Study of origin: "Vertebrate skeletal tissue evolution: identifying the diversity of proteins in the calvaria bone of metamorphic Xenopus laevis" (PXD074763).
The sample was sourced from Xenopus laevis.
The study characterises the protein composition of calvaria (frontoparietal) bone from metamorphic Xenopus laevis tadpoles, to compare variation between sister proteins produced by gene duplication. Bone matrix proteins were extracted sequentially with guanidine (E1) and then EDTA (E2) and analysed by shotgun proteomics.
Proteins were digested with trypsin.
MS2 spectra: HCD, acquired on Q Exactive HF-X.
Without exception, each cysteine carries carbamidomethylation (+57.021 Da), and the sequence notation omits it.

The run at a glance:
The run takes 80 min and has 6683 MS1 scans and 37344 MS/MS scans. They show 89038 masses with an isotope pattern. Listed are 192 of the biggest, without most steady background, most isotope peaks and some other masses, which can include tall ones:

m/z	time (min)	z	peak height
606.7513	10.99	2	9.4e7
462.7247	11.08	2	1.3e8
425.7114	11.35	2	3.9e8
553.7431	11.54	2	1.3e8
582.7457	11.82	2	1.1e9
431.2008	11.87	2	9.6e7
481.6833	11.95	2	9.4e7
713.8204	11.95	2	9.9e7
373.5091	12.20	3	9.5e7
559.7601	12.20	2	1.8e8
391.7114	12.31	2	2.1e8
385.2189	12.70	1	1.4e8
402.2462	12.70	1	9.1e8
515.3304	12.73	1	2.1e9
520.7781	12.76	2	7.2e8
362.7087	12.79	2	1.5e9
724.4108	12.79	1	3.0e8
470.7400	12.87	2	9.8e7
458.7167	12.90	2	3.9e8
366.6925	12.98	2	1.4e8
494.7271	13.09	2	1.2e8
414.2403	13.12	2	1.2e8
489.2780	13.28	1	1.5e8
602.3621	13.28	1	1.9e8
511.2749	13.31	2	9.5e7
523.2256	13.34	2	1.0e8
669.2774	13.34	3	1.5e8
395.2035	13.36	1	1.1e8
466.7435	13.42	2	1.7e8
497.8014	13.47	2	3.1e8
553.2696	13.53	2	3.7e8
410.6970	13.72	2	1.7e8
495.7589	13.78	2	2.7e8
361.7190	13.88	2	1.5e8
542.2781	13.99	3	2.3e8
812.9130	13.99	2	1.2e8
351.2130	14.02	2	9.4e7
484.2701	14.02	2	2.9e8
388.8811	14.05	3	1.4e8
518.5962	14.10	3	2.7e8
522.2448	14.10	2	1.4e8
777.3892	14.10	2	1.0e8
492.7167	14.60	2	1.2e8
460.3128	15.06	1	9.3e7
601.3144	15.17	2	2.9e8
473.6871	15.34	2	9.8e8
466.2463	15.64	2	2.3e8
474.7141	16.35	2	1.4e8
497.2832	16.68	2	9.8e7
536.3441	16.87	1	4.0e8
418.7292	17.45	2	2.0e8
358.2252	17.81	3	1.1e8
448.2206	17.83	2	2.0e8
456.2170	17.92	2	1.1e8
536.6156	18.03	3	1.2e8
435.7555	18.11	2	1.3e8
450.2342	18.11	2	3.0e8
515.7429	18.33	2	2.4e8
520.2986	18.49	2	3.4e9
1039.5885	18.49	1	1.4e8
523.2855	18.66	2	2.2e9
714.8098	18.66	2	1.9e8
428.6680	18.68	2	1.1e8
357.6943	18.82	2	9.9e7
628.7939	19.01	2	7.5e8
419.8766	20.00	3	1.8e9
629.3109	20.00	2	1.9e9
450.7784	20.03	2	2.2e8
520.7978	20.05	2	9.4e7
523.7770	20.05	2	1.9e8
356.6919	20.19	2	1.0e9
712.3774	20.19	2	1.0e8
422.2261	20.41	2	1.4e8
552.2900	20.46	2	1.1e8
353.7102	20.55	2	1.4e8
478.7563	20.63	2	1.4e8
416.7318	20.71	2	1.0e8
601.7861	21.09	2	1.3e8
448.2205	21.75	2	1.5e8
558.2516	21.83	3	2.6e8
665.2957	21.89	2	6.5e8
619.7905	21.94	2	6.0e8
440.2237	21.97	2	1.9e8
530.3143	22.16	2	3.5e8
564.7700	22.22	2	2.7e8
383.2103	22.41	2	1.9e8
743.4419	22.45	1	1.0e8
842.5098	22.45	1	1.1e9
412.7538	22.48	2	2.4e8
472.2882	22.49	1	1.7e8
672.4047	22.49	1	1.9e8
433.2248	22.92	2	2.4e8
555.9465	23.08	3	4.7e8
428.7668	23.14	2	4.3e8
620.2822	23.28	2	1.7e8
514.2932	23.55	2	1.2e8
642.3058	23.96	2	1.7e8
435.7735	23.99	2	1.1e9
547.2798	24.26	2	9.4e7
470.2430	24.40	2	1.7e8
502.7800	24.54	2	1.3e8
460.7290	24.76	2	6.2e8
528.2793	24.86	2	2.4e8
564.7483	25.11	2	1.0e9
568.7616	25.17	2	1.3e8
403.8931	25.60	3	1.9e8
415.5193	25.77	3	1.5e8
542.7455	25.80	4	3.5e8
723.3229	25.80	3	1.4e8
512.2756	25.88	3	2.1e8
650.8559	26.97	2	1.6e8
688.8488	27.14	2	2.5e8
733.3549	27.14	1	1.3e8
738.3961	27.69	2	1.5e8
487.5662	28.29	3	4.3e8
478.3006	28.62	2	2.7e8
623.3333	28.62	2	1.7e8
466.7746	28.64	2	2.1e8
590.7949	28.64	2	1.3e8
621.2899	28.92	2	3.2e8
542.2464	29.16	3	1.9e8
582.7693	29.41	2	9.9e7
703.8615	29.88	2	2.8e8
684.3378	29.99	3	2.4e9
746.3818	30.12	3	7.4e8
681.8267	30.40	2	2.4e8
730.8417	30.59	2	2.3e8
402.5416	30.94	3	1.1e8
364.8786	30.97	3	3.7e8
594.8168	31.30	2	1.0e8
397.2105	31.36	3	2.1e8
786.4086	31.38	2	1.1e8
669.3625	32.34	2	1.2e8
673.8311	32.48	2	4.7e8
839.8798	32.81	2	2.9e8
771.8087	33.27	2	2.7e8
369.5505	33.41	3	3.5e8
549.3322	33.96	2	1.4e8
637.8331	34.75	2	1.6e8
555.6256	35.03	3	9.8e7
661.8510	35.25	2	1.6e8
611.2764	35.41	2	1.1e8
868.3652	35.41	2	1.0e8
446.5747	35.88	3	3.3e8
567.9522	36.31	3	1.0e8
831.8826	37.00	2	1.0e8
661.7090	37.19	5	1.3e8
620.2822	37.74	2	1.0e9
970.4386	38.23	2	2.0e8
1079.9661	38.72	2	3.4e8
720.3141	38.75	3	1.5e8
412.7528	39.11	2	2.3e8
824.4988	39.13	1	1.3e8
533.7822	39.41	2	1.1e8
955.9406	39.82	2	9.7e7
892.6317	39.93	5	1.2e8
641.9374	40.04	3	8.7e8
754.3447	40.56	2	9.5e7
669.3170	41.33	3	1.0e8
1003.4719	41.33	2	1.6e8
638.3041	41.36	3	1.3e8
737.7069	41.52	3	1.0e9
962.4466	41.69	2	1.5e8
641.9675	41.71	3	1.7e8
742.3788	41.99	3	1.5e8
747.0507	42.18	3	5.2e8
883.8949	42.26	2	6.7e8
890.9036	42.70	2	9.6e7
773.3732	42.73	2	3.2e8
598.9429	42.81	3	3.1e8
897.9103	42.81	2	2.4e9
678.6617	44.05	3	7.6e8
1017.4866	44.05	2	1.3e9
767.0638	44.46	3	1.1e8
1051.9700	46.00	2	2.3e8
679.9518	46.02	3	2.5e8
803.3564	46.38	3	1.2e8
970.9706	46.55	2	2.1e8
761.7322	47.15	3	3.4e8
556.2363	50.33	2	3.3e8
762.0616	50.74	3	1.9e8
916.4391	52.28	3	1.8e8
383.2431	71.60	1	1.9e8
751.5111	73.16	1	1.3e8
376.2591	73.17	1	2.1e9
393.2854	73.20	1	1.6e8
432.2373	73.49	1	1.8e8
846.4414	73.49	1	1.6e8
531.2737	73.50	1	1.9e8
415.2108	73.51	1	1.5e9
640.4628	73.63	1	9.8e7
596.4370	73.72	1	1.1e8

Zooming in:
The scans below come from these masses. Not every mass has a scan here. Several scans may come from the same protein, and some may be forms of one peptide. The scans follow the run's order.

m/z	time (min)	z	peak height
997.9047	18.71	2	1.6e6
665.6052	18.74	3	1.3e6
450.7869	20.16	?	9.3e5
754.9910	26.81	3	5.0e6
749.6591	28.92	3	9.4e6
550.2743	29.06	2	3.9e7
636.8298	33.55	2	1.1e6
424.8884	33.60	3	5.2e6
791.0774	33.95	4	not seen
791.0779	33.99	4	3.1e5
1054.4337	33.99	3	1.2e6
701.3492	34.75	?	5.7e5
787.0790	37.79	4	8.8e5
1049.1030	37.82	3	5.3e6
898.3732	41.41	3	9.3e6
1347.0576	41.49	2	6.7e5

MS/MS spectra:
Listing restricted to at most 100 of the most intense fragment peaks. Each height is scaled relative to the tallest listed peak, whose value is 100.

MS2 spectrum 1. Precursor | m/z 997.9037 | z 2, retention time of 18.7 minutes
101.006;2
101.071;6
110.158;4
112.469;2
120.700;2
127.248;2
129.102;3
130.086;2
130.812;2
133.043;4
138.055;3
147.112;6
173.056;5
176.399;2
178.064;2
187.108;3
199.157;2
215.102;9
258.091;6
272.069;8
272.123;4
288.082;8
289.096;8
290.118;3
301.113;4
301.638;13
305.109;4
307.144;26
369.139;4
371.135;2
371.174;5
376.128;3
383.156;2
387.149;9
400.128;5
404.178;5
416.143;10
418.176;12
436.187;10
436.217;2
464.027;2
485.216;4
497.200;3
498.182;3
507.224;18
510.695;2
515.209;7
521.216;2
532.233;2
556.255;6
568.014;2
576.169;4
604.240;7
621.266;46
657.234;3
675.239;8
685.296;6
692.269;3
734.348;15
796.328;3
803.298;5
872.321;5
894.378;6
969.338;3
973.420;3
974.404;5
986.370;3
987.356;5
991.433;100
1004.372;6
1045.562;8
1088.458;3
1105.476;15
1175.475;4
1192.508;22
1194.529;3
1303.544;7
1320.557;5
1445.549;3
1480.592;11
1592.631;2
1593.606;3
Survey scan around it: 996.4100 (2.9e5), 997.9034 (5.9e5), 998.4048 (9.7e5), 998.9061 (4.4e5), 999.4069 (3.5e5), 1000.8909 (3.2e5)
Ions assigned:
147.112 → y1
307.144 → y2
436.187 → y3
507.224 → y4
621.266 → y5
734.348 → y6
894.378 → y7
991.433 → y8
1105.476 → y9
1192.508 → y10
1320.557 → y11
1480.592 → y12
215.102 → b2
272.123 → b3
387.149 → b4
515.209 → b5
675.239 → b6
803.298 → b7
1004.372 → b9
129.102 → y1-H2O
130.086 → y1-NH3
290.118 → y2-NH3
418.176 → y3-H2O
604.240 → y5-NH3
973.420 → y8-H2O
974.404 → y8-NH3
1175.475 → y10-NH3
1303.544 → y11-NH3
369.139 → b4-H2O
497.200 → b5-H2O
498.182 → b5-NH3
657.234 → b6-H2O
872.321 → b8-H2O
986.370 → b9-H2O
187.108 → a2
173.056 → int(DG)
258.091 → int(PC)
288.082 → int(DGD)
289.096 → int(QC)
301.113 → int(GDQ)
371.174 → int(PCI)
376.128 → int(CQS)
416.143 → int(DGDQ)
485.216 → int(NPCI)
556.255 → int(PCINA)
685.296 → int(PCINAE)
101.071 → immonium Q
133.043 → immonium C(cam)
Candidate sequences:
#1 VDGDQCQSNPCINAECK (high)
Source protein: Vitamin K-dependent protein C (proc.L, A0A8J0VAB2)

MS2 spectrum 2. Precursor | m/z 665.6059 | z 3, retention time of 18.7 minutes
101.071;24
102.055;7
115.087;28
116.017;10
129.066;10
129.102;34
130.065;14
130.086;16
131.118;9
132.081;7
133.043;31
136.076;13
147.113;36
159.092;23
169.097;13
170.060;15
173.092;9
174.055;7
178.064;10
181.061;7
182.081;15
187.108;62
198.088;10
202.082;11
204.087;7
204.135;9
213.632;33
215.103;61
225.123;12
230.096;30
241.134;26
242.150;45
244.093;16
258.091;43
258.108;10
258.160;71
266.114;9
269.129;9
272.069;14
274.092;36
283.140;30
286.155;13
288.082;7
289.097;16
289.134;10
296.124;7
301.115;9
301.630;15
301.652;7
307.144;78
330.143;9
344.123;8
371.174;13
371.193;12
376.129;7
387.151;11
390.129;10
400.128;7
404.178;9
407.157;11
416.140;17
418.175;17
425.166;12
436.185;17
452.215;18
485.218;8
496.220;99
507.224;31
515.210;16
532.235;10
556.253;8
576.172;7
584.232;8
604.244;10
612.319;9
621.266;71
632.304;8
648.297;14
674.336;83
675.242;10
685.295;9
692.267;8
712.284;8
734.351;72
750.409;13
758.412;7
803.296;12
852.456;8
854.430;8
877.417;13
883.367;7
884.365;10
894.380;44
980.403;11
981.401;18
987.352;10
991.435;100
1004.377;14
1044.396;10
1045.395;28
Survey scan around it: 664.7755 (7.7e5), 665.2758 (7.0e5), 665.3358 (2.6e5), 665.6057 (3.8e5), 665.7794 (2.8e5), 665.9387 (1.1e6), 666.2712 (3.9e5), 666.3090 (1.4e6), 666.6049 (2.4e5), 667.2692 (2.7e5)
Same neutral mass as scan 1, at another charge and at about the same time. The peaks in common include scan 1's y1, y2, y3, y4, y5, y6, y7 and y8.
Ions assigned:
147.113 → y1
307.144 → y2
436.185 → y3
507.224 → y4
621.266 → y5
734.351 → y6
894.380 → y7
991.435 → y8
496.220 → y8++
215.103 → b2
387.151 → b4
515.210 → b5
675.242 → b6
803.296 → b7
1004.377 → b9
129.102 → y1-H2O
130.086 → y1-NH3
289.134 → y2-H2O
418.175 → y3-H2O
604.244 → y5-NH3
987.352 → b9-NH3
187.108 → a2
288.082 → int(DGD)
301.115 → int(GDQ)
330.143 → int(QSN)
371.174 → int(PCI)
376.129 → int(CQS)
416.140 → int(DGDQ)
485.218 → int(NPCI)
556.253 → int(PCINA)
685.295 → int(PCINAE)
101.071 → immonium Q
102.055 → immonium E
133.043 → immonium C(cam)
Candidate sequences:
#1 VDGDQCQSNPCINAECK (high)
Source protein: Vitamin K-dependent protein C (proc.L, A0A8J0VAB2)

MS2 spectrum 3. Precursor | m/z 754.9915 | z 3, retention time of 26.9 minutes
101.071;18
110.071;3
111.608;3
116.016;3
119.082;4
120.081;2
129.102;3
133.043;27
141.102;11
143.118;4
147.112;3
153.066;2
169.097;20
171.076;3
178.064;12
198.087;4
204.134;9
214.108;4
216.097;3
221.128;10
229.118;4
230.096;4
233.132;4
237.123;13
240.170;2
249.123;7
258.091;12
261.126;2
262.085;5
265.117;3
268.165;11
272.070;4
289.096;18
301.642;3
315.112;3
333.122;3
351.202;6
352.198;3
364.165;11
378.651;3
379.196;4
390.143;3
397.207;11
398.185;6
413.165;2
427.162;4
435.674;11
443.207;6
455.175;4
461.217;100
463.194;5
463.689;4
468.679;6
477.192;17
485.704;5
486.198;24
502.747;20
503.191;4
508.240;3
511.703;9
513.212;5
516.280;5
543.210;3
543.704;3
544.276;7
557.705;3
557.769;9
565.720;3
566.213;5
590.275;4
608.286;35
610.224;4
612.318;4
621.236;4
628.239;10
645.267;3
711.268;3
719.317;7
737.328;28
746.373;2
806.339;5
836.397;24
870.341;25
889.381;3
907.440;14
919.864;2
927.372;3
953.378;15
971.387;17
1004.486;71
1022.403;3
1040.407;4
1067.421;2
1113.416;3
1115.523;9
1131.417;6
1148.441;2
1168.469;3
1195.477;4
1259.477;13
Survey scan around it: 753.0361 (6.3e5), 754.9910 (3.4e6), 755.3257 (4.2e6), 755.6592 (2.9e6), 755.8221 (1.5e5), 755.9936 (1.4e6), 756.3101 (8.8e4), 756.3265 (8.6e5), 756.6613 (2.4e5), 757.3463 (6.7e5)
Ions assigned:
147.112 → y1
204.134 → y2
364.165 → y3
461.217 → y4
608.286 → y5
737.328 → y6
836.397 → y7
907.440 → y8
1004.486 → y9
502.747 → y9++
261.126 → b2
398.185 → b3
513.212 → b4
628.239 → b5
378.651 → b6++
870.341 → b7
435.674 → b7++
971.387 → b8
486.198 → b8++
1131.417 → b9
566.213 → b9++
1259.477 → b10
129.102 → y1-H2O
443.207 → y4-H2O
719.317 → y6-H2O
1115.523 → y10-NH3
557.769 → y10-H2O++
610.224 → b5-H2O
806.339 → b7-CH4SO
427.162 → b7-NH3++
953.378 → b8-H2O
477.192 → b8-H2O++
1067.421 → b9-CH4SO
1113.416 → b9-H2O
557.705 → b9-NH3++
1195.477 → b10-CH4SO
621.236 → b10-H2O++
233.132 → a2
141.102 → int(PA-CO)
169.097 → int(PA)
198.087 → int(NT-H2O)
216.097 → int(NT)
229.118 → int(VE)
230.096 → int(PC-CO)
258.091 → int(PC)
262.085 → int(TC)
268.165 → int(PAV)
289.096 → int(CQ)
315.112 → int(PCG)
390.143 → int(TCQ)
397.207 → int(PAVE)
544.276 → int(PAVEF)
101.071 → immonium Q
110.071 → immonium H
120.081 → immonium F
133.043 → immonium C(cam)
Candidate sequences:
#1 M(ox)LHDDQNTCQPAVEFPCGK (fairly high)
Source protein: Vitamin K-dependent protein C (proc.L, A0A8J0VAB2)

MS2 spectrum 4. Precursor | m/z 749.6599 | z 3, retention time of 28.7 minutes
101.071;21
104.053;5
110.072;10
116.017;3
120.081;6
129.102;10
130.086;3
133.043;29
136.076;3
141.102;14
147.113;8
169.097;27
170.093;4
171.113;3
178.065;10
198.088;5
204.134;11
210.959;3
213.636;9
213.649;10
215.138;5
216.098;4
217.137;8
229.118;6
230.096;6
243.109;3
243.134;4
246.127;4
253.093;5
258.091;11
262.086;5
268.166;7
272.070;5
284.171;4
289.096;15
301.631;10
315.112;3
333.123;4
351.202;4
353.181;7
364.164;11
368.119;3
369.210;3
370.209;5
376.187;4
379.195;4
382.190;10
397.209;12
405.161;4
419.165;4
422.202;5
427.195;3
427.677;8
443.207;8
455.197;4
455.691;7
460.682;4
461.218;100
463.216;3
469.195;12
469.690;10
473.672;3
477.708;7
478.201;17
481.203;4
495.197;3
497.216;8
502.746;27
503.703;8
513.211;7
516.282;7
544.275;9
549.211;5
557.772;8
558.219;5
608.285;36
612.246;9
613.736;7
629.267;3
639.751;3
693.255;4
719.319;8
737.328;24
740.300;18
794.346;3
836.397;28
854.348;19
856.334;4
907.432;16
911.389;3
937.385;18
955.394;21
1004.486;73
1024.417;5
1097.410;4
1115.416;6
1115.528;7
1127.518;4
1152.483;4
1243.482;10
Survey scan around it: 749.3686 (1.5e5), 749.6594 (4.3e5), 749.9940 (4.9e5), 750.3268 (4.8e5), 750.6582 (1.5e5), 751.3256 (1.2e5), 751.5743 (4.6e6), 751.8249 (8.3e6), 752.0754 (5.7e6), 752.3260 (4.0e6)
Compared with scan 3, the neutral mass is about 15.99 Da lighter. Shared peaks include that scan's y3, y4, y5, y6, y7, y8, y9 and y9++. Shifted by that mass, divided by the ion's charge: that scan's b3 to 382.190, b4 to 497.216, b5 to 612.246, b7 to 854.348, b7++ to 427.677.
Ions assigned:
147.113 → y1
204.134 → y2
364.164 → y3
461.218 → y4
608.285 → y5
737.328 → y6
836.397 → y7
907.432 → y8
1004.486 → y9
502.746 → y9++
382.190 → b3
497.216 → b4
612.246 → b5
740.300 → b6
854.348 → b7
427.677 → b7++
955.394 → b8
478.201 → b8++
1115.416 → b9
558.219 → b9++
1243.482 → b10
129.102 → y1-H2O
130.086 → y1-NH3
443.207 → y4-H2O
719.319 → y6-H2O
1115.528 → y10-NH3
557.772 → y10-H2O++
419.165 → b7-NH3++
937.385 → b8-H2O
469.195 → b8-H2O++
469.690 → b8-NH3++
1097.410 → b9-H2O
549.211 → b9-H2O++
613.736 → b10-NH3++
217.137 → a2
141.102 → int(PA-CO)
169.097 → int(PA)
171.113 → int(AV)
198.088 → int(NT-H2O)
216.098 → int(NT)
229.118 → int(VE)
230.096 → int(PC-CO)
243.109 → int(QN)
253.093 → int(HD)
258.091 → int(PC)
262.086 → int(TC)
268.166 → int(PAV)
289.096 → int(CQ)
315.112 → int(PCG)
368.119 → int(HDD)
376.187 → int(VEF)
397.209 → int(PAVE)
405.161 → int(FPC)
481.203 → int(LHDD)
544.275 → int(PAVEF)
101.071 → immonium Q
104.053 → immonium M
110.072 → immonium H
120.081 → immonium F
133.043 → immonium C(cam)
Candidate sequences:
#1 MLHDDQNTCQPAVEFPCGK (high)
Source protein: Vitamin K-dependent protein C (proc.L, A0A8J0VAB2)

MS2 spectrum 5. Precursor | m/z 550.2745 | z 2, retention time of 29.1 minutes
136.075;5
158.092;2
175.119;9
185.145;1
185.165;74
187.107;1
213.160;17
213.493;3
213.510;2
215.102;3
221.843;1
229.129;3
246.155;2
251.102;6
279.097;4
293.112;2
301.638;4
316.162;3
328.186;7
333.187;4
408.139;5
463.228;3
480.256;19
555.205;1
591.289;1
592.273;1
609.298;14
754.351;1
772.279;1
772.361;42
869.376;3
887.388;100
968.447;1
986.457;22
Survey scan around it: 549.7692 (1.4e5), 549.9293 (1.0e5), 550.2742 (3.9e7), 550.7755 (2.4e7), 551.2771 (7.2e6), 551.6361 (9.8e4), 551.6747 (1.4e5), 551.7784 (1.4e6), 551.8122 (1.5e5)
Ions assigned:
175.119 → y1
246.155 → y2
333.187 → y3
480.256 → y4
609.298 → y5
772.361 → y6
887.388 → y7
986.457 → y8
213.160 → b2
328.186 → b3
158.092 → y1-NH3
229.129 → y2-NH3
316.162 → y3-NH3
463.228 → y4-NH3
591.289 → y5-H2O
592.273 → y5-NH3
754.351 → y6-H2O
869.376 → y7-H2O
968.447 → y8-H2O
185.165 → a2
187.107 → int(VD-CO)
215.102 → int(VD)
251.102 → int(DY-CO)
279.097 → int(DY)
293.112 → int(YE)
408.139 → int(DYE)
555.205 → int(DYEF)
136.075 → immonium Y
Candidate sequences:
#1 IVDYEFSAR (high)
Source protein: Vitamin K-dependent protein C (proc.L, A0A8J0VAB2)

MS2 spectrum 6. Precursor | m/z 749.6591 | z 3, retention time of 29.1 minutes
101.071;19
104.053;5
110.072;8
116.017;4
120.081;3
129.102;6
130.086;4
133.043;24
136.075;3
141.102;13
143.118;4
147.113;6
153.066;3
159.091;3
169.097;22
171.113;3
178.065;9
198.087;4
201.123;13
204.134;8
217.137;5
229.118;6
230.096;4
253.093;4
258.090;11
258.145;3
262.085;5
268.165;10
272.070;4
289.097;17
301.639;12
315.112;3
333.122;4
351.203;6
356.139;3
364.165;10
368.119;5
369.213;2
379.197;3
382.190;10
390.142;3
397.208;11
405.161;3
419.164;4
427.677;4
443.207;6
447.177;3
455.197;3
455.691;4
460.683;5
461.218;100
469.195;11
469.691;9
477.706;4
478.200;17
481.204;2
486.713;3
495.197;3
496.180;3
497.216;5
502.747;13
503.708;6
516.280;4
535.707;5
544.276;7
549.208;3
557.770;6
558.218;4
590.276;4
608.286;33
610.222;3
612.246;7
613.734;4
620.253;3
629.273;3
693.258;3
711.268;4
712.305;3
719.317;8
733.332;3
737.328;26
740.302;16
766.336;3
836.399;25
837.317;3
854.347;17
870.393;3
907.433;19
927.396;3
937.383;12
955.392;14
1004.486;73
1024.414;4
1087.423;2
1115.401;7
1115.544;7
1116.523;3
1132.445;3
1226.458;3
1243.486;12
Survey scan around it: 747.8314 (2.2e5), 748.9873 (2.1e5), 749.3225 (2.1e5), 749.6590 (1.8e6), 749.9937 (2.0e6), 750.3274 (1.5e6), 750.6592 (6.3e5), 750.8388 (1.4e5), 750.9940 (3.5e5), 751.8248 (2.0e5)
Same precursor as scan 4 and at about the same time. Shared peaks include that scan's y3, y4, y5, y6, y7, y8, y9 and y9++.
Ions assigned:
147.113 → y1
204.134 → y2
364.165 → y3
461.218 → y4
608.286 → y5
737.328 → y6
836.399 → y7
907.433 → y8
1004.486 → y9
502.747 → y9++
382.190 → b3
497.216 → b4
612.246 → b5
740.302 → b6
854.347 → b7
427.677 → b7++
955.392 → b8
478.200 → b8++
558.218 → b9++
1243.486 → b10
129.102 → y1-H2O
130.086 → y1-NH3
443.207 → y4-H2O
719.317 → y6-H2O
557.770 → y10-H2O++
837.317 → b7-NH3
419.164 → b7-NH3++
937.383 → b8-H2O
469.195 → b8-H2O++
469.691 → b8-NH3++
549.208 → b9-H2O++
1226.458 → b10-NH3
613.734 → b10-NH3++
217.137 → a2
712.305 → a6
927.396 → a8
141.102 → int(PA-CO)
143.118 → int(AV-CO)
169.097 → int(PA)
171.113 → int(AV)
201.123 → int(VE-CO)
229.118 → int(VE)
230.096 → int(PC-CO)
253.093 → int(HD)
258.090 → int(PC)
262.085 → int(TC)
268.165 → int(PAV)
289.097 → int(CQ)
315.112 → int(PCG)
368.119 → int(HDD)
390.142 → int(TCQ)
397.208 → int(PAVE)
405.161 → int(FPC)
481.204 → int(LHDD)
496.180 → int(HDDQ)
544.276 → int(PAVEF)
101.071 → immonium Q
104.053 → immonium M
110.072 → immonium H
120.081 → immonium F
133.043 → immonium C(cam)
Candidate sequences:
#1 MLHDDQNTCQPAVEFPCGK (high)
Source protein: Vitamin K-dependent protein C (proc.L, A0A8J0VAB2)

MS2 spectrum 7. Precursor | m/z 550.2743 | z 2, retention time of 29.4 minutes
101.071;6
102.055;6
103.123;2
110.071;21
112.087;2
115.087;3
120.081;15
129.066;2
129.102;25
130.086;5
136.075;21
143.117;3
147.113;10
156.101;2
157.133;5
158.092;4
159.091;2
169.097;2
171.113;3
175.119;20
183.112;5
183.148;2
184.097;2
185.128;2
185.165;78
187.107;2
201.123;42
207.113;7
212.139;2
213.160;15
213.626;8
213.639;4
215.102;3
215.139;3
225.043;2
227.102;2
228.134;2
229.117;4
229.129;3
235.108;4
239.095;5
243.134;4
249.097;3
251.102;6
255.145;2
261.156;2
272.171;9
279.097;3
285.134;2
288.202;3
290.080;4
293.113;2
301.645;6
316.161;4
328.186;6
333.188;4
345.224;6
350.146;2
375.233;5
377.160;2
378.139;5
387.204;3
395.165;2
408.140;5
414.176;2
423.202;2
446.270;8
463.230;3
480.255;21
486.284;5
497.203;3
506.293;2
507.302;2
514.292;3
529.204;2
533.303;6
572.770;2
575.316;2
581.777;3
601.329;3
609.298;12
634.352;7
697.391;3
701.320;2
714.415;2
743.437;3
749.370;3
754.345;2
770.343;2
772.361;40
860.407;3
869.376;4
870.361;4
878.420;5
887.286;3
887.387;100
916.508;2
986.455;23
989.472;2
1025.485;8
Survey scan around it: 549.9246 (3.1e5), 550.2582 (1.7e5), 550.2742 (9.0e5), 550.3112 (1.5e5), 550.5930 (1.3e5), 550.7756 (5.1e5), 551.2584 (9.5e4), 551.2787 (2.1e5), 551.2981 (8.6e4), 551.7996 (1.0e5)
Same precursor as scan 5 and at about the same time. Recurring here: scan 5's b3, y1, y3, y4, y5, y6, y7 and y8.
Ions assigned:
175.119 → y1
333.188 → y3
480.255 → y4
609.298 → y5
772.361 → y6
887.387 → y7
986.455 → y8
213.160 → b2
328.186 → b3
158.092 → y1-NH3
229.129 → y2-NH3
316.161 → y3-NH3
463.230 → y4-NH3
754.345 → y6-H2O
869.376 → y7-H2O
870.361 → y7-NH3
185.165 → a2
187.107 → int(VD-CO)
207.113 → int(FS-CO)
215.102 → int(VD)
235.108 → int(FS)
251.102 → int(DY-CO)
279.097 → int(DY)
293.113 → int(YE)
408.140 → int(DYE)
102.055 → immonium E
112.087 → immonium R-NH3
120.081 → immonium F
136.075 → immonium Y
Candidate sequences:
#1 IVDYEFSAR (high)
Source protein: Vitamin K-dependent protein C (proc.L, A0A8J0VAB2)

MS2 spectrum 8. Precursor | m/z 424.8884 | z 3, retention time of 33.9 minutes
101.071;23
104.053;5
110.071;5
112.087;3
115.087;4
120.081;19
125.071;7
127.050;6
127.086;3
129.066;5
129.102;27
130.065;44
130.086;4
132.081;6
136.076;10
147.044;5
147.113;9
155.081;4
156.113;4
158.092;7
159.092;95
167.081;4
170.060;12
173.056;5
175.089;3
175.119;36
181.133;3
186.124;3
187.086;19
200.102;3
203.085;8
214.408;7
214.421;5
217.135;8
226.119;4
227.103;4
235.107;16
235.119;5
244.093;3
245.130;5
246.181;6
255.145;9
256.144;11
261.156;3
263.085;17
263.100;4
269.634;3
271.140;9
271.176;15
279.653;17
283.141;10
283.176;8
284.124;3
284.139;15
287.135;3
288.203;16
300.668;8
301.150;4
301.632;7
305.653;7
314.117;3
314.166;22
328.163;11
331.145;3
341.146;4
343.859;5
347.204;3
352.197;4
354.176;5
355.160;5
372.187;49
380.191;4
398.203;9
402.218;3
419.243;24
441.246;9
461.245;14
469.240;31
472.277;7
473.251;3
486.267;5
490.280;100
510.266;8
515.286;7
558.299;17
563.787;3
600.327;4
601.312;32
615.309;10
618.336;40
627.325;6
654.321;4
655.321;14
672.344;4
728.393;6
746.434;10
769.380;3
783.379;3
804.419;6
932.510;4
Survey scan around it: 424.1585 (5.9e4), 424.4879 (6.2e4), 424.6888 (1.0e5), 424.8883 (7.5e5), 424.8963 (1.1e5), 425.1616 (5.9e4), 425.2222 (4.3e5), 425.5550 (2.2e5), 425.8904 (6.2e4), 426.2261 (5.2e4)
Ions assigned:
175.119 → y1
288.203 → y2
419.243 → y3
490.280 → y4
618.336 → y5
804.419 → y6
186.124 → b2
301.150 → b3
372.187 → b4
469.240 → b5
655.321 → b6
328.163 → b6++
783.379 → b7
158.092 → y1-NH3
271.176 → y2-NH3
402.218 → y3-NH3
473.251 → y4-NH3
601.312 → y5-NH3
283.141 → b3-H2O
284.124 → b3-NH3
354.176 → b4-H2O
355.160 → b4-NH3
226.119 → b5-H2O++
441.246 → a5
627.325 → a6
173.056 → int(GD)
175.089 → int(AM-CO)
200.102 → int(QA)
203.085 → int(AM)
217.135 → int(ML-CO)
244.093 → int(GDA)
245.130 → int(ML)
256.144 → int(PW-CO)
284.139 → int(PW)
331.145 → int(QAM)
341.146 → int(GDAP)
101.071 → immonium Q
104.053 → immonium M
112.087 → immonium R-NH3
159.092 → immonium W
Candidate sequences:
#1 KGDAPWQAMLR (high)
Source protein: Vitamin K-dependent protein C (proc.L, A0A8J0VAB2)

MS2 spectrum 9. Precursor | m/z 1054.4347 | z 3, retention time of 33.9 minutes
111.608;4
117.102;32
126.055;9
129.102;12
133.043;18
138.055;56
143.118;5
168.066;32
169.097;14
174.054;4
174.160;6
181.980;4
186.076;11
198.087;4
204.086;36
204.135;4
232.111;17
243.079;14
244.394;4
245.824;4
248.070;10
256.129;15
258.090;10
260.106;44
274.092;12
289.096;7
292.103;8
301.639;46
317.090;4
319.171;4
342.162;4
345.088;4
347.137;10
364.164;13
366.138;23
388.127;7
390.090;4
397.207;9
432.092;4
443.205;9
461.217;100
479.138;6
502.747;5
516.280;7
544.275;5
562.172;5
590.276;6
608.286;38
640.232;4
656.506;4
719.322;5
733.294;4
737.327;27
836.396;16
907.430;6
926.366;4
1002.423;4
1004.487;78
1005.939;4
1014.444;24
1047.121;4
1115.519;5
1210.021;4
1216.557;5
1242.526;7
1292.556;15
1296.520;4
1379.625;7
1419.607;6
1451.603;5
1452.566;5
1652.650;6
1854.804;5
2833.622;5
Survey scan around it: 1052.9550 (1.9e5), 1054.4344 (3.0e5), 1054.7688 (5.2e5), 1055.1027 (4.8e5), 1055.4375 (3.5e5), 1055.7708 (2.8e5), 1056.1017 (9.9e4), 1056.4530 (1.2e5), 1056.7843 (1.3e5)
Against scan 3, this peptide measures about 898.33 Da heavier. Recurring here: that scan's y3, y4, y5, y6, y7, y8, y9 and y9++. Moved by the same mass: scan 3's b3 to 1296.520 (b11 here).
Ions assigned:
204.135 → y2
364.164 → y3
461.217 → y4
608.286 → y5
737.327 → y6
836.396 → y7
907.430 → y8
1004.487 → y9
502.747 → y9++
1451.603 → y25++
260.106 → b2
347.137 → b3
1296.520 → b11
129.102 → y1-H2O
443.205 → y4-H2O
719.322 → y6-H2O
1115.519 → y10-NH3
1419.607 → y25-CH4SO++
926.366 → b16-H2O++
232.111 → a2
169.097 → int(PA)
248.070 → int(CS)
258.090 → int(PC)
289.096 → int(CQ)
397.207 → int(PAVE)
479.138 → int(CSCA)
544.275 → int(PAVEF)
133.043 → immonium C(cam)
Candidate sequences:
#1 VCSCATGYM(ox)LHDDQNTCQPAVEFPCGK (fairly high)
Source protein: Vitamin K-dependent protein C (proc.L, A0A8J0VAB2)

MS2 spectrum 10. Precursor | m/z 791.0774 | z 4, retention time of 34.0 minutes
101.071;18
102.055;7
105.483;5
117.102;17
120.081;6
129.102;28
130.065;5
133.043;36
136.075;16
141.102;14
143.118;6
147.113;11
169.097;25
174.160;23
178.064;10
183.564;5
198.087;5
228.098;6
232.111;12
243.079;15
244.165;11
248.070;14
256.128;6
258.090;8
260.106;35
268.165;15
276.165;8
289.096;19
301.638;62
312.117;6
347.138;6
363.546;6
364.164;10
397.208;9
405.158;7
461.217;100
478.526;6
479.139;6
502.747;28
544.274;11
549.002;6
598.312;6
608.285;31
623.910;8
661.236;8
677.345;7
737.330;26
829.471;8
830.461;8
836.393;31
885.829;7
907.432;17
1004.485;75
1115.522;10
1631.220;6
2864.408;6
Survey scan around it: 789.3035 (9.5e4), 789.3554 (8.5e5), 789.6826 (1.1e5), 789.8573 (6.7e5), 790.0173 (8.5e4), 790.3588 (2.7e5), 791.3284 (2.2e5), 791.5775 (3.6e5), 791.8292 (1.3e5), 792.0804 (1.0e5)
Same neutral mass as scan 9, in a different charge state and at about the same time. Shared peaks include scan 9's y3, y4, y5, y6, y7, y8, y9 and y9++.
Ions assigned:
147.113 → y1
364.164 → y3
461.217 → y4
608.285 → y5
737.330 → y6
836.393 → y7
907.432 → y8
1004.485 → y9
502.747 → y9++
260.106 → b2
347.138 → b3
129.102 → y1-H2O
1115.522 → y10-NH3
661.236 → b6-H2O
232.111 → a2
141.102 → int(PA-CO)
169.097 → int(PA)
248.070 → int(CS)
258.090 → int(PC)
268.165 → int(PAV)
289.096 → int(CQ)
397.208 → int(PAVE)
405.158 → int(FPC)
479.139 → int(CSCA)
544.274 → int(PAVEF)
101.071 → immonium Q
102.055 → immonium E
120.081 → immonium F
133.043 → immonium C(cam)
136.075 → immonium Y
Candidate sequences:
#1 VCSCATGYM(ox)LHDDQNTCQPAVEFPCGK (fairly high)
Source protein: Vitamin K-dependent protein C (proc.L, A0A8J0VAB2)

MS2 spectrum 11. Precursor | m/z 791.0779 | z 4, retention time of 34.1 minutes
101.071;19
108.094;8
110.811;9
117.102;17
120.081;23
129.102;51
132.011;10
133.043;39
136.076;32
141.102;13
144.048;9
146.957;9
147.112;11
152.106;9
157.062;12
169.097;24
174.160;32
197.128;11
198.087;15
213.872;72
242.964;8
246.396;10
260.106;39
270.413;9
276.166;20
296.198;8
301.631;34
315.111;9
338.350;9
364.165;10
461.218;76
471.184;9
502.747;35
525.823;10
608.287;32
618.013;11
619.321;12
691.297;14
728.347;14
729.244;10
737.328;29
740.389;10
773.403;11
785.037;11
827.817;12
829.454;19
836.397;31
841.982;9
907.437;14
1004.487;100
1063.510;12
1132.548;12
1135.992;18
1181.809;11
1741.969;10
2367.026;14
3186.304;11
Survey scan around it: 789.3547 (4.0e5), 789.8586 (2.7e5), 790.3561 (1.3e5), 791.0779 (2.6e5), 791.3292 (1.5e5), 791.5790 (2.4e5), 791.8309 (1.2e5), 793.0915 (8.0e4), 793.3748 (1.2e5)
Same neutral mass as scan 9, in a different charge state and at about the same time. The peaks in common include that scan's y3, y4, y5, y6, y7, y8, y9 and y9++.
Ions assigned:
147.112 → y1
364.165 → y3
461.218 → y4
608.287 → y5
737.328 → y6
836.397 → y7
907.437 → y8
1004.487 → y9
502.747 → y9++
1132.548 → y10
260.106 → b2
827.817 → b14++
129.102 → y1-H2O
141.102 → int(PA-CO)
169.097 → int(PA)
315.111 → int(PCG)
101.071 → immonium Q
120.081 → immonium F
133.043 → immonium C(cam)
136.076 → immonium Y
Candidate sequences:
#1 VCSCATGYM(ox)LHDDQNTCQPAVEFPCGK (fairly high)
Source protein: Vitamin K-dependent protein C (proc.L, A0A8J0VAB2)

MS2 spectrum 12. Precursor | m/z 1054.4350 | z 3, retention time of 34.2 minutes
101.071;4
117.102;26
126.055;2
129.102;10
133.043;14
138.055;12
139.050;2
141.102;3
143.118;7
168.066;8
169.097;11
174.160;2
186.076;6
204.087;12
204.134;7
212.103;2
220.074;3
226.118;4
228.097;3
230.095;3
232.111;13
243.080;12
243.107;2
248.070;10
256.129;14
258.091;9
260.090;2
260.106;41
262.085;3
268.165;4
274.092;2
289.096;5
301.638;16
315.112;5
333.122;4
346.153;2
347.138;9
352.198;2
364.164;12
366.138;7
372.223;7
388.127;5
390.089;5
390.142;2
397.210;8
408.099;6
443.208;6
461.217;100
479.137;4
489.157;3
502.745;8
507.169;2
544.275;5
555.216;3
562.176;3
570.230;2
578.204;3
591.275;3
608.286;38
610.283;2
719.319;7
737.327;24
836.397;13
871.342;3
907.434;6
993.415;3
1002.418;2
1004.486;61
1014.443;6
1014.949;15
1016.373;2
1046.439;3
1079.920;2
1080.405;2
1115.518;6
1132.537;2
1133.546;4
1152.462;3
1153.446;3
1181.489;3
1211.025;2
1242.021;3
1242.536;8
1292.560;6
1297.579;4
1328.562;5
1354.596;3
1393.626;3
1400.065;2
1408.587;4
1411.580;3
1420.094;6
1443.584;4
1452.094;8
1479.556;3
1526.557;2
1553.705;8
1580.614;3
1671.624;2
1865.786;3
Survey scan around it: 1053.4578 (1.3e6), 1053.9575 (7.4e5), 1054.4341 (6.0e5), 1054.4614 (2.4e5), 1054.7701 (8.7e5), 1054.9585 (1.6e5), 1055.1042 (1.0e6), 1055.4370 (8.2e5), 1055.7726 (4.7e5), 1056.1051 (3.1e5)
Same neutral mass as scan 11, at another charge and at about the same time. Shared peaks include that scan's y4, y5, y6, y7, y8, y9, y9++ and y10.
Ions assigned:
204.134 → y2
364.164 → y3
461.217 → y4
608.286 → y5
737.327 → y6
836.397 → y7
907.434 → y8
1004.486 → y9
502.745 → y9++
1132.537 → y10
1393.626 → y12
1865.786 → y16
1242.021 → y21++
260.106 → b2
347.138 → b3
507.169 → b4
578.204 → b5
1526.557 → b13
129.102 → y1-H2O
346.153 → y3-H2O
443.208 → y4-H2O
719.319 → y6-H2O
1115.518 → y10-NH3
993.415 → y17-NH3++
489.157 → b4-H2O
232.111 → a2
141.102 → int(PA-CO)
169.097 → int(PA)
220.074 → int(CS-CO)
226.118 → int(QP)
230.095 → int(PC-CO)
243.107 → int(QN)
248.070 → int(CS)
258.091 → int(PC)
262.085 → int(TC)
268.165 → int(PAV)
289.096 → int(CQ)
315.112 → int(PCG)
333.122 → int(CAT)
390.089 → int(CSC-H2O)
390.142 → int(TCQ)
397.210 → int(PAVE)
408.099 → int(CSC)
479.137 → int(CSCA)
544.275 → int(PAVEF)
101.071 → immonium Q
133.043 → immonium C(cam)
Candidate sequences:
#1 VCSCATGYM(ox)LHDDQNTCQPAVEFPCGK (high)
Source protein: Vitamin K-dependent protein C (proc.L, A0A8J0VAB2)

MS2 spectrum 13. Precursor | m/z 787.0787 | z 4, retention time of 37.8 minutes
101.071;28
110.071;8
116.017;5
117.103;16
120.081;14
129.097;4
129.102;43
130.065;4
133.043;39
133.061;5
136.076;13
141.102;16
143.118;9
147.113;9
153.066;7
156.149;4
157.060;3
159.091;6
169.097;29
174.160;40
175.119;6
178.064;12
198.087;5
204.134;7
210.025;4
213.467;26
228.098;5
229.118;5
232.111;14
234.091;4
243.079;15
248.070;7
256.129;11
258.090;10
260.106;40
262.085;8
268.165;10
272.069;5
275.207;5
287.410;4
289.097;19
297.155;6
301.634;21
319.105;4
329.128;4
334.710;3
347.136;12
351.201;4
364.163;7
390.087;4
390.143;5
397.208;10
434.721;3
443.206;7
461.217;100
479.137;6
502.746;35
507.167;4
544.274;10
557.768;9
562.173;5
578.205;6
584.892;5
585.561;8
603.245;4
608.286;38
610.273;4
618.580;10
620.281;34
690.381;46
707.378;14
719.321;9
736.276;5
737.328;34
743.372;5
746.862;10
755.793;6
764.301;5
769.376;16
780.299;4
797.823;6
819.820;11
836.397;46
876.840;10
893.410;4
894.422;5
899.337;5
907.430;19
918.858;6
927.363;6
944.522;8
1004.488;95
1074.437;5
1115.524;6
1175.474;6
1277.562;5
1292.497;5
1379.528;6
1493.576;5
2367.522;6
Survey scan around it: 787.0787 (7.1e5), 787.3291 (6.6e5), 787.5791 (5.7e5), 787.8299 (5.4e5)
Compared with scan 10, the neutral mass is about 15.99 Da lighter. The peaks in common include scan 10's y3, y4, y5, y6, y7, y8, y9 and y9++.
Ions assigned:
147.113 → y1
204.134 → y2
364.163 → y3
461.217 → y4
608.286 → y5
737.328 → y6
836.397 → y7
907.430 → y8
1004.488 → y9
502.746 → y9++
260.106 → b2
347.136 → b3
507.167 → b4
578.205 → b5
736.276 → b7
899.337 → b8
755.793 → b13++
819.820 → b14++
876.840 → b15++
927.363 → b16++
129.102 → y1-H2O
443.206 → y4-H2O
719.321 → y6-H2O
1115.524 → y10-NH3
557.768 → y10-H2O++
329.128 → b3-H2O
918.858 → b16-NH3++
232.111 → a2
141.102 → int(PA-CO)
169.097 → int(PA)
229.118 → int(VE)
234.091 → int(TC-CO)
248.070 → int(CS)
258.090 → int(PC)
262.085 → int(TC)
268.165 → int(PAV)
289.097 → int(CQ)
297.155 → int(QPA)
319.105 → int(SCA)
390.143 → int(TCQ)
397.208 → int(PAVE)
479.137 → int(CSCA)
544.274 → int(PAVEF)
101.071 → immonium Q
110.071 → immonium H
120.081 → immonium F
133.043 → immonium C(cam)
136.076 → immonium Y
Candidate sequences:
#1 VCSCATGYMLHDDQNTCQPAVEFPCGK (high)
Source protein: Vitamin K-dependent protein C (proc.L, A0A8J0VAB2)

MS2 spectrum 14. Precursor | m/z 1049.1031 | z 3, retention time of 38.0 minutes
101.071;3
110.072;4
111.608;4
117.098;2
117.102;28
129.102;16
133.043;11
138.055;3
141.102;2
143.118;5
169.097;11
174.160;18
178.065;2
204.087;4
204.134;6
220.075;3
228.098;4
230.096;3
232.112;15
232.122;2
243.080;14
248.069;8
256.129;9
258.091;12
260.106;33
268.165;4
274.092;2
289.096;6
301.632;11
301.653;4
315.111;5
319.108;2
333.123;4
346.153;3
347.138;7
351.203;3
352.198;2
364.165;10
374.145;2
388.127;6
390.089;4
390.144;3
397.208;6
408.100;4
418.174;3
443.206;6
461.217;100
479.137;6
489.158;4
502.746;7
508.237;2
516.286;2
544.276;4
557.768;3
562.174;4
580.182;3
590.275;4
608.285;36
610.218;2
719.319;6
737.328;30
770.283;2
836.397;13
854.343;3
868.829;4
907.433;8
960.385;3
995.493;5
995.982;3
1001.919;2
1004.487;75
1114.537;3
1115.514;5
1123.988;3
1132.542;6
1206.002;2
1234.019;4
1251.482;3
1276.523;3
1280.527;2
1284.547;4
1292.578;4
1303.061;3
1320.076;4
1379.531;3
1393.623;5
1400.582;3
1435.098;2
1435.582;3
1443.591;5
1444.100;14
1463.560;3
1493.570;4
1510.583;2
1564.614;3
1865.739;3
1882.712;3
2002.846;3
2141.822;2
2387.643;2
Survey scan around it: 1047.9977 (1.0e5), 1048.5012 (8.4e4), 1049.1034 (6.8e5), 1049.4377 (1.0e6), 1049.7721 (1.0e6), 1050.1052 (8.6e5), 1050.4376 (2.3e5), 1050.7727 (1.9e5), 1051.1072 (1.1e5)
The same neutral mass as scan 13, in a different charge state and at about the same time. Recurring here: that scan's y3, y4, y5, y6, y7, y8, y9 and y9++.
Ions assigned:
204.134 → y2
364.165 → y3
461.217 → y4
608.285 → y5
737.328 → y6
836.397 → y7
907.433 → y8
1004.487 → y9
502.746 → y9++
1132.542 → y10
1292.578 → y11
1393.623 → y12
2002.846 → y17
1001.919 → y17++
1123.988 → y19++
1234.019 → y21++
1284.547 → y22++
1320.076 → y23++
1443.591 → y25++
260.106 → b2
347.138 → b3
1280.527 → b11
1510.583 → b13
2141.822 → b18
129.102 → y1-H2O
346.153 → y3-H2O
443.206 → y4-H2O
719.319 → y6-H2O
1114.537 → y10-H2O
1115.514 → y10-NH3
557.768 → y10-H2O++
1435.098 → y25-NH3++
489.158 → b4-H2O
232.112 → a2
141.102 → int(PA-CO)
169.097 → int(PA)
220.075 → int(CS-CO)
230.096 → int(PC-CO)
248.069 → int(CS)
258.091 → int(PC)
268.165 → int(PAV)
289.096 → int(CQ)
315.111 → int(PCG)
319.108 → int(SCA)
333.123 → int(CAT)
390.089 → int(CSC-H2O)
390.144 → int(TCQ)
397.208 → int(PAVE)
408.100 → int(CSC)
479.137 → int(CSCA)
544.276 → int(PAVEF)
101.071 → immonium Q
110.072 → immonium H
133.043 → immonium C(cam)
1444.100 → y25++ iso1
Candidate sequences:
#1 VCSCATGYMLHDDQNTCQPAVEFPCGK (high)
Source protein: Vitamin K-dependent protein C (proc.L, A0A8J0VAB2)

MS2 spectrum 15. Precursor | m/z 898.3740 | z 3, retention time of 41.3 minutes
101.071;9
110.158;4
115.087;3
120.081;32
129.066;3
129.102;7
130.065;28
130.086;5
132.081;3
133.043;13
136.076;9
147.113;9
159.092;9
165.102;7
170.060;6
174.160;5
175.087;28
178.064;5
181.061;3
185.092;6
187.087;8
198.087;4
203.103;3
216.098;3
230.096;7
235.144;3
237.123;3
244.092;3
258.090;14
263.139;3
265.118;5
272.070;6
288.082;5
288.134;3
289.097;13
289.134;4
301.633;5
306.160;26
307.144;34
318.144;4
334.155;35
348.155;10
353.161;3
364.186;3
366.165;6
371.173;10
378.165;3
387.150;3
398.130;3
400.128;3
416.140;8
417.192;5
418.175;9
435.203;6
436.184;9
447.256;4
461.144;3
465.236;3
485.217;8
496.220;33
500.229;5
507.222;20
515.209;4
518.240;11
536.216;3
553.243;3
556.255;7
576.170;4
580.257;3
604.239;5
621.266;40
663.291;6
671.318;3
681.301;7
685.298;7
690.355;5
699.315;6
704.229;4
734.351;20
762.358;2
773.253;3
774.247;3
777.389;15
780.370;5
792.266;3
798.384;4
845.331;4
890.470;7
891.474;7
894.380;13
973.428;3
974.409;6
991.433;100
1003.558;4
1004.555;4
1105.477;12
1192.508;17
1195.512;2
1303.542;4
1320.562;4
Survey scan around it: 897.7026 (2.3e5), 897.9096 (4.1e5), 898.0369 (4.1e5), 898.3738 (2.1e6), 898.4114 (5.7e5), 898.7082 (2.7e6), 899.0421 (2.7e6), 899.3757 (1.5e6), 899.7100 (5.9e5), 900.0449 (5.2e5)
Relative to scan 2, the neutral mass is about 698.30 Da heavier. Recurring here: that scan's y2, y3, y4, y5, y6, y7, y8 and y8++.
Ions assigned:
147.113 → y1
307.144 → y2
436.184 → y3
507.222 → y4
621.266 → y5
734.351 → y6
894.380 → y7
991.433 → y8
496.220 → y8++
1105.477 → y9
553.243 → y9++
1192.508 → y10
1320.562 → y11
334.155 → b2
435.203 → b3
699.315 → b5
798.384 → b6
129.102 → y1-H2O
130.086 → y1-NH3
289.134 → y2-H2O
418.175 → y3-H2O
604.239 → y5-NH3
973.428 → y8-H2O
974.409 → y8-NH3
1303.542 → y11-NH3
417.192 → b3-H2O
518.240 → b4-H2O
681.301 → b5-H2O
780.370 → b6-H2O
1195.512 → b10-H2O
306.160 → a2
671.318 → a5
185.092 → int(TT-H2O)
198.087 → int(QS-H2O)
203.103 → int(TT)
216.098 → int(QS)
230.096 → int(PC-CO)
235.144 → int(YV-CO)
237.123 → int(TY-CO)
244.092 → int(DQ)
258.090 → int(PC)
263.139 → int(YV)
265.118 → int(TY)
288.082 → int(DGD)
288.134 → int(WT)
289.097 → int(QC)
348.155 → int(TTY-H2O)
364.186 → int(TYV)
366.165 → int(TTY)
371.173 → int(PCI)
378.165 → int(YVD)
387.150 → int(VDGD)
416.140 → int(DGDQ)
461.144 → int(GDQC)
465.236 → int(TTYV)
485.217 → int(NPCI)
556.255 → int(PCINA)
685.298 → int(PCINAE)
101.071 → immonium Q
120.081 → immonium F
133.043 → immonium C(cam)
136.076 → immonium Y
159.092 → immonium W
Candidate sequences:
#1 FWTTYVDGDQCQSNPCINAECK (high)
Source protein: Vitamin K-dependent protein C (proc.L, A0A8J0VAB2)

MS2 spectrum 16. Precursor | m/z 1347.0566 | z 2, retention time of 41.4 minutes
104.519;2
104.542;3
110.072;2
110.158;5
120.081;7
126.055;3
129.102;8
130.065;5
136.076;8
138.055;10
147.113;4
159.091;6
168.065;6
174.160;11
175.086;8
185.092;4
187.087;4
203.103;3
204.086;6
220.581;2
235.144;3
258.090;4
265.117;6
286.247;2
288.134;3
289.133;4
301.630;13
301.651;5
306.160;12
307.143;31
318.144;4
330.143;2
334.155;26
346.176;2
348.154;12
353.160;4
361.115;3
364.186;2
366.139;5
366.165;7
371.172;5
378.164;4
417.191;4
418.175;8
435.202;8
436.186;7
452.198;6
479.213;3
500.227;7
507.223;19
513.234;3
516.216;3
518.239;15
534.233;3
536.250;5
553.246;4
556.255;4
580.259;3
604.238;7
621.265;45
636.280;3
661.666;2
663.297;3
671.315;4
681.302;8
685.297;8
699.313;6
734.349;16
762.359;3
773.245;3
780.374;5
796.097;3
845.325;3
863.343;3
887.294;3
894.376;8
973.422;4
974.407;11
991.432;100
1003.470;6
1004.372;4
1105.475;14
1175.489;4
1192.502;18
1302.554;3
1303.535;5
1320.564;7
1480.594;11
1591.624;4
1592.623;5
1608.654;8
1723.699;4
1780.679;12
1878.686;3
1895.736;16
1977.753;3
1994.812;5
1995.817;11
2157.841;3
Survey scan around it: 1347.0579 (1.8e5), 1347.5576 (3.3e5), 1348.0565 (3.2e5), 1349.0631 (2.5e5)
The same neutral mass as scan 15, in a different charge state and at about the same time. Shared peaks include that scan's y4, y5, y6, y7, y8, y9, y10 and y11.
Ions assigned:
147.113 → y1
307.143 → y2
436.186 → y3
507.223 → y4
621.265 → y5
734.349 → y6
894.376 → y7
991.432 → y8
1105.475 → y9
1192.502 → y10
1320.564 → y11
1480.594 → y12
1608.654 → y13
1895.736 → y16
1994.812 → y17
334.155 → b2
435.202 → b3
536.250 → b4
699.313 → b5
129.102 → y1-H2O
289.133 → y2-H2O
418.175 → y3-H2O
604.238 → y5-NH3
973.422 → y8-H2O
974.407 → y8-NH3
1175.489 → y10-NH3
1302.554 → y11-H2O
1303.535 → y11-NH3
1591.624 → y13-NH3
417.191 → b3-H2O
518.239 → b4-H2O
681.302 → b5-H2O
780.374 → b6-H2O
306.160 → a2
671.315 → a5
185.092 → int(TT-H2O)
203.103 → int(TT)
258.090 → int(PC)
265.117 → int(TY)
288.134 → int(WT)
330.143 → int(QSN)
346.176 → int(TYV-H2O)
348.154 → int(TTY-H2O)
361.115 → int(AEC)
364.186 → int(TYV)
366.165 → int(TTY)
371.172 → int(PCI)
378.164 → int(YVD)
479.213 → int(TYVD)
556.255 → int(PCINA)
685.297 → int(PCINAE)
120.081 → immonium F
136.076 → immonium Y
159.091 → immonium W
1592.623 → y13-NH3 iso1
1995.817 → y17 iso1
Candidate sequences:
#1 FWTTYVDGDQCQSNPCINAECK (high)
Source protein: Vitamin K-dependent protein C (proc.L, A0A8J0VAB2)

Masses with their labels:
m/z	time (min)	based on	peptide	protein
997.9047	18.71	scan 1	VDGDQCQSNPCINAECK	proc.L
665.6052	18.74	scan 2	VDGDQCQSNPCINAECK	proc.L
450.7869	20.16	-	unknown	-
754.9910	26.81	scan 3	M(ox)LHDDQNTCQPAVEFPCGK	proc.L
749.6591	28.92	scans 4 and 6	MLHDDQNTCQPAVEFPCGK	proc.L
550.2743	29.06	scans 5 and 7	IVDYEFSAR	proc.L
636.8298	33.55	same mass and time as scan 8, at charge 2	KGDAPWQAMLR	proc.L
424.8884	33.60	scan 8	KGDAPWQAMLR	proc.L
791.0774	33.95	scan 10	VCSCATGYM(ox)LHDDQNTCQPAVEFPCGK	proc.L
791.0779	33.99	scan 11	VCSCATGYM(ox)LHDDQNTCQPAVEFPCGK	proc.L
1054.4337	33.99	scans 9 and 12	VCSCATGYM(ox)LHDDQNTCQPAVEFPCGK	proc.L
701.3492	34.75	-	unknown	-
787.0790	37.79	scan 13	VCSCATGYMLHDDQNTCQPAVEFPCGK	proc.L
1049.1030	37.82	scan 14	VCSCATGYMLHDDQNTCQPAVEFPCGK	proc.L
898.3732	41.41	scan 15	FWTTYVDGDQCQSNPCINAECK	proc.L
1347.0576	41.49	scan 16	FWTTYVDGDQCQSNPCINAECK	proc.L

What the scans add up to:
- Scans 1, 2, 3, 4, 5, 6, 7, 8, 9, 10, 11, 12, 13, 14, 15 and 16: 6 peptides of Vitamin K-dependent protein C (proc.L, A0A8J0VAB2). These scans cover residues 94-115, 164-190, 193-201 and 210-220 of its 462 residues.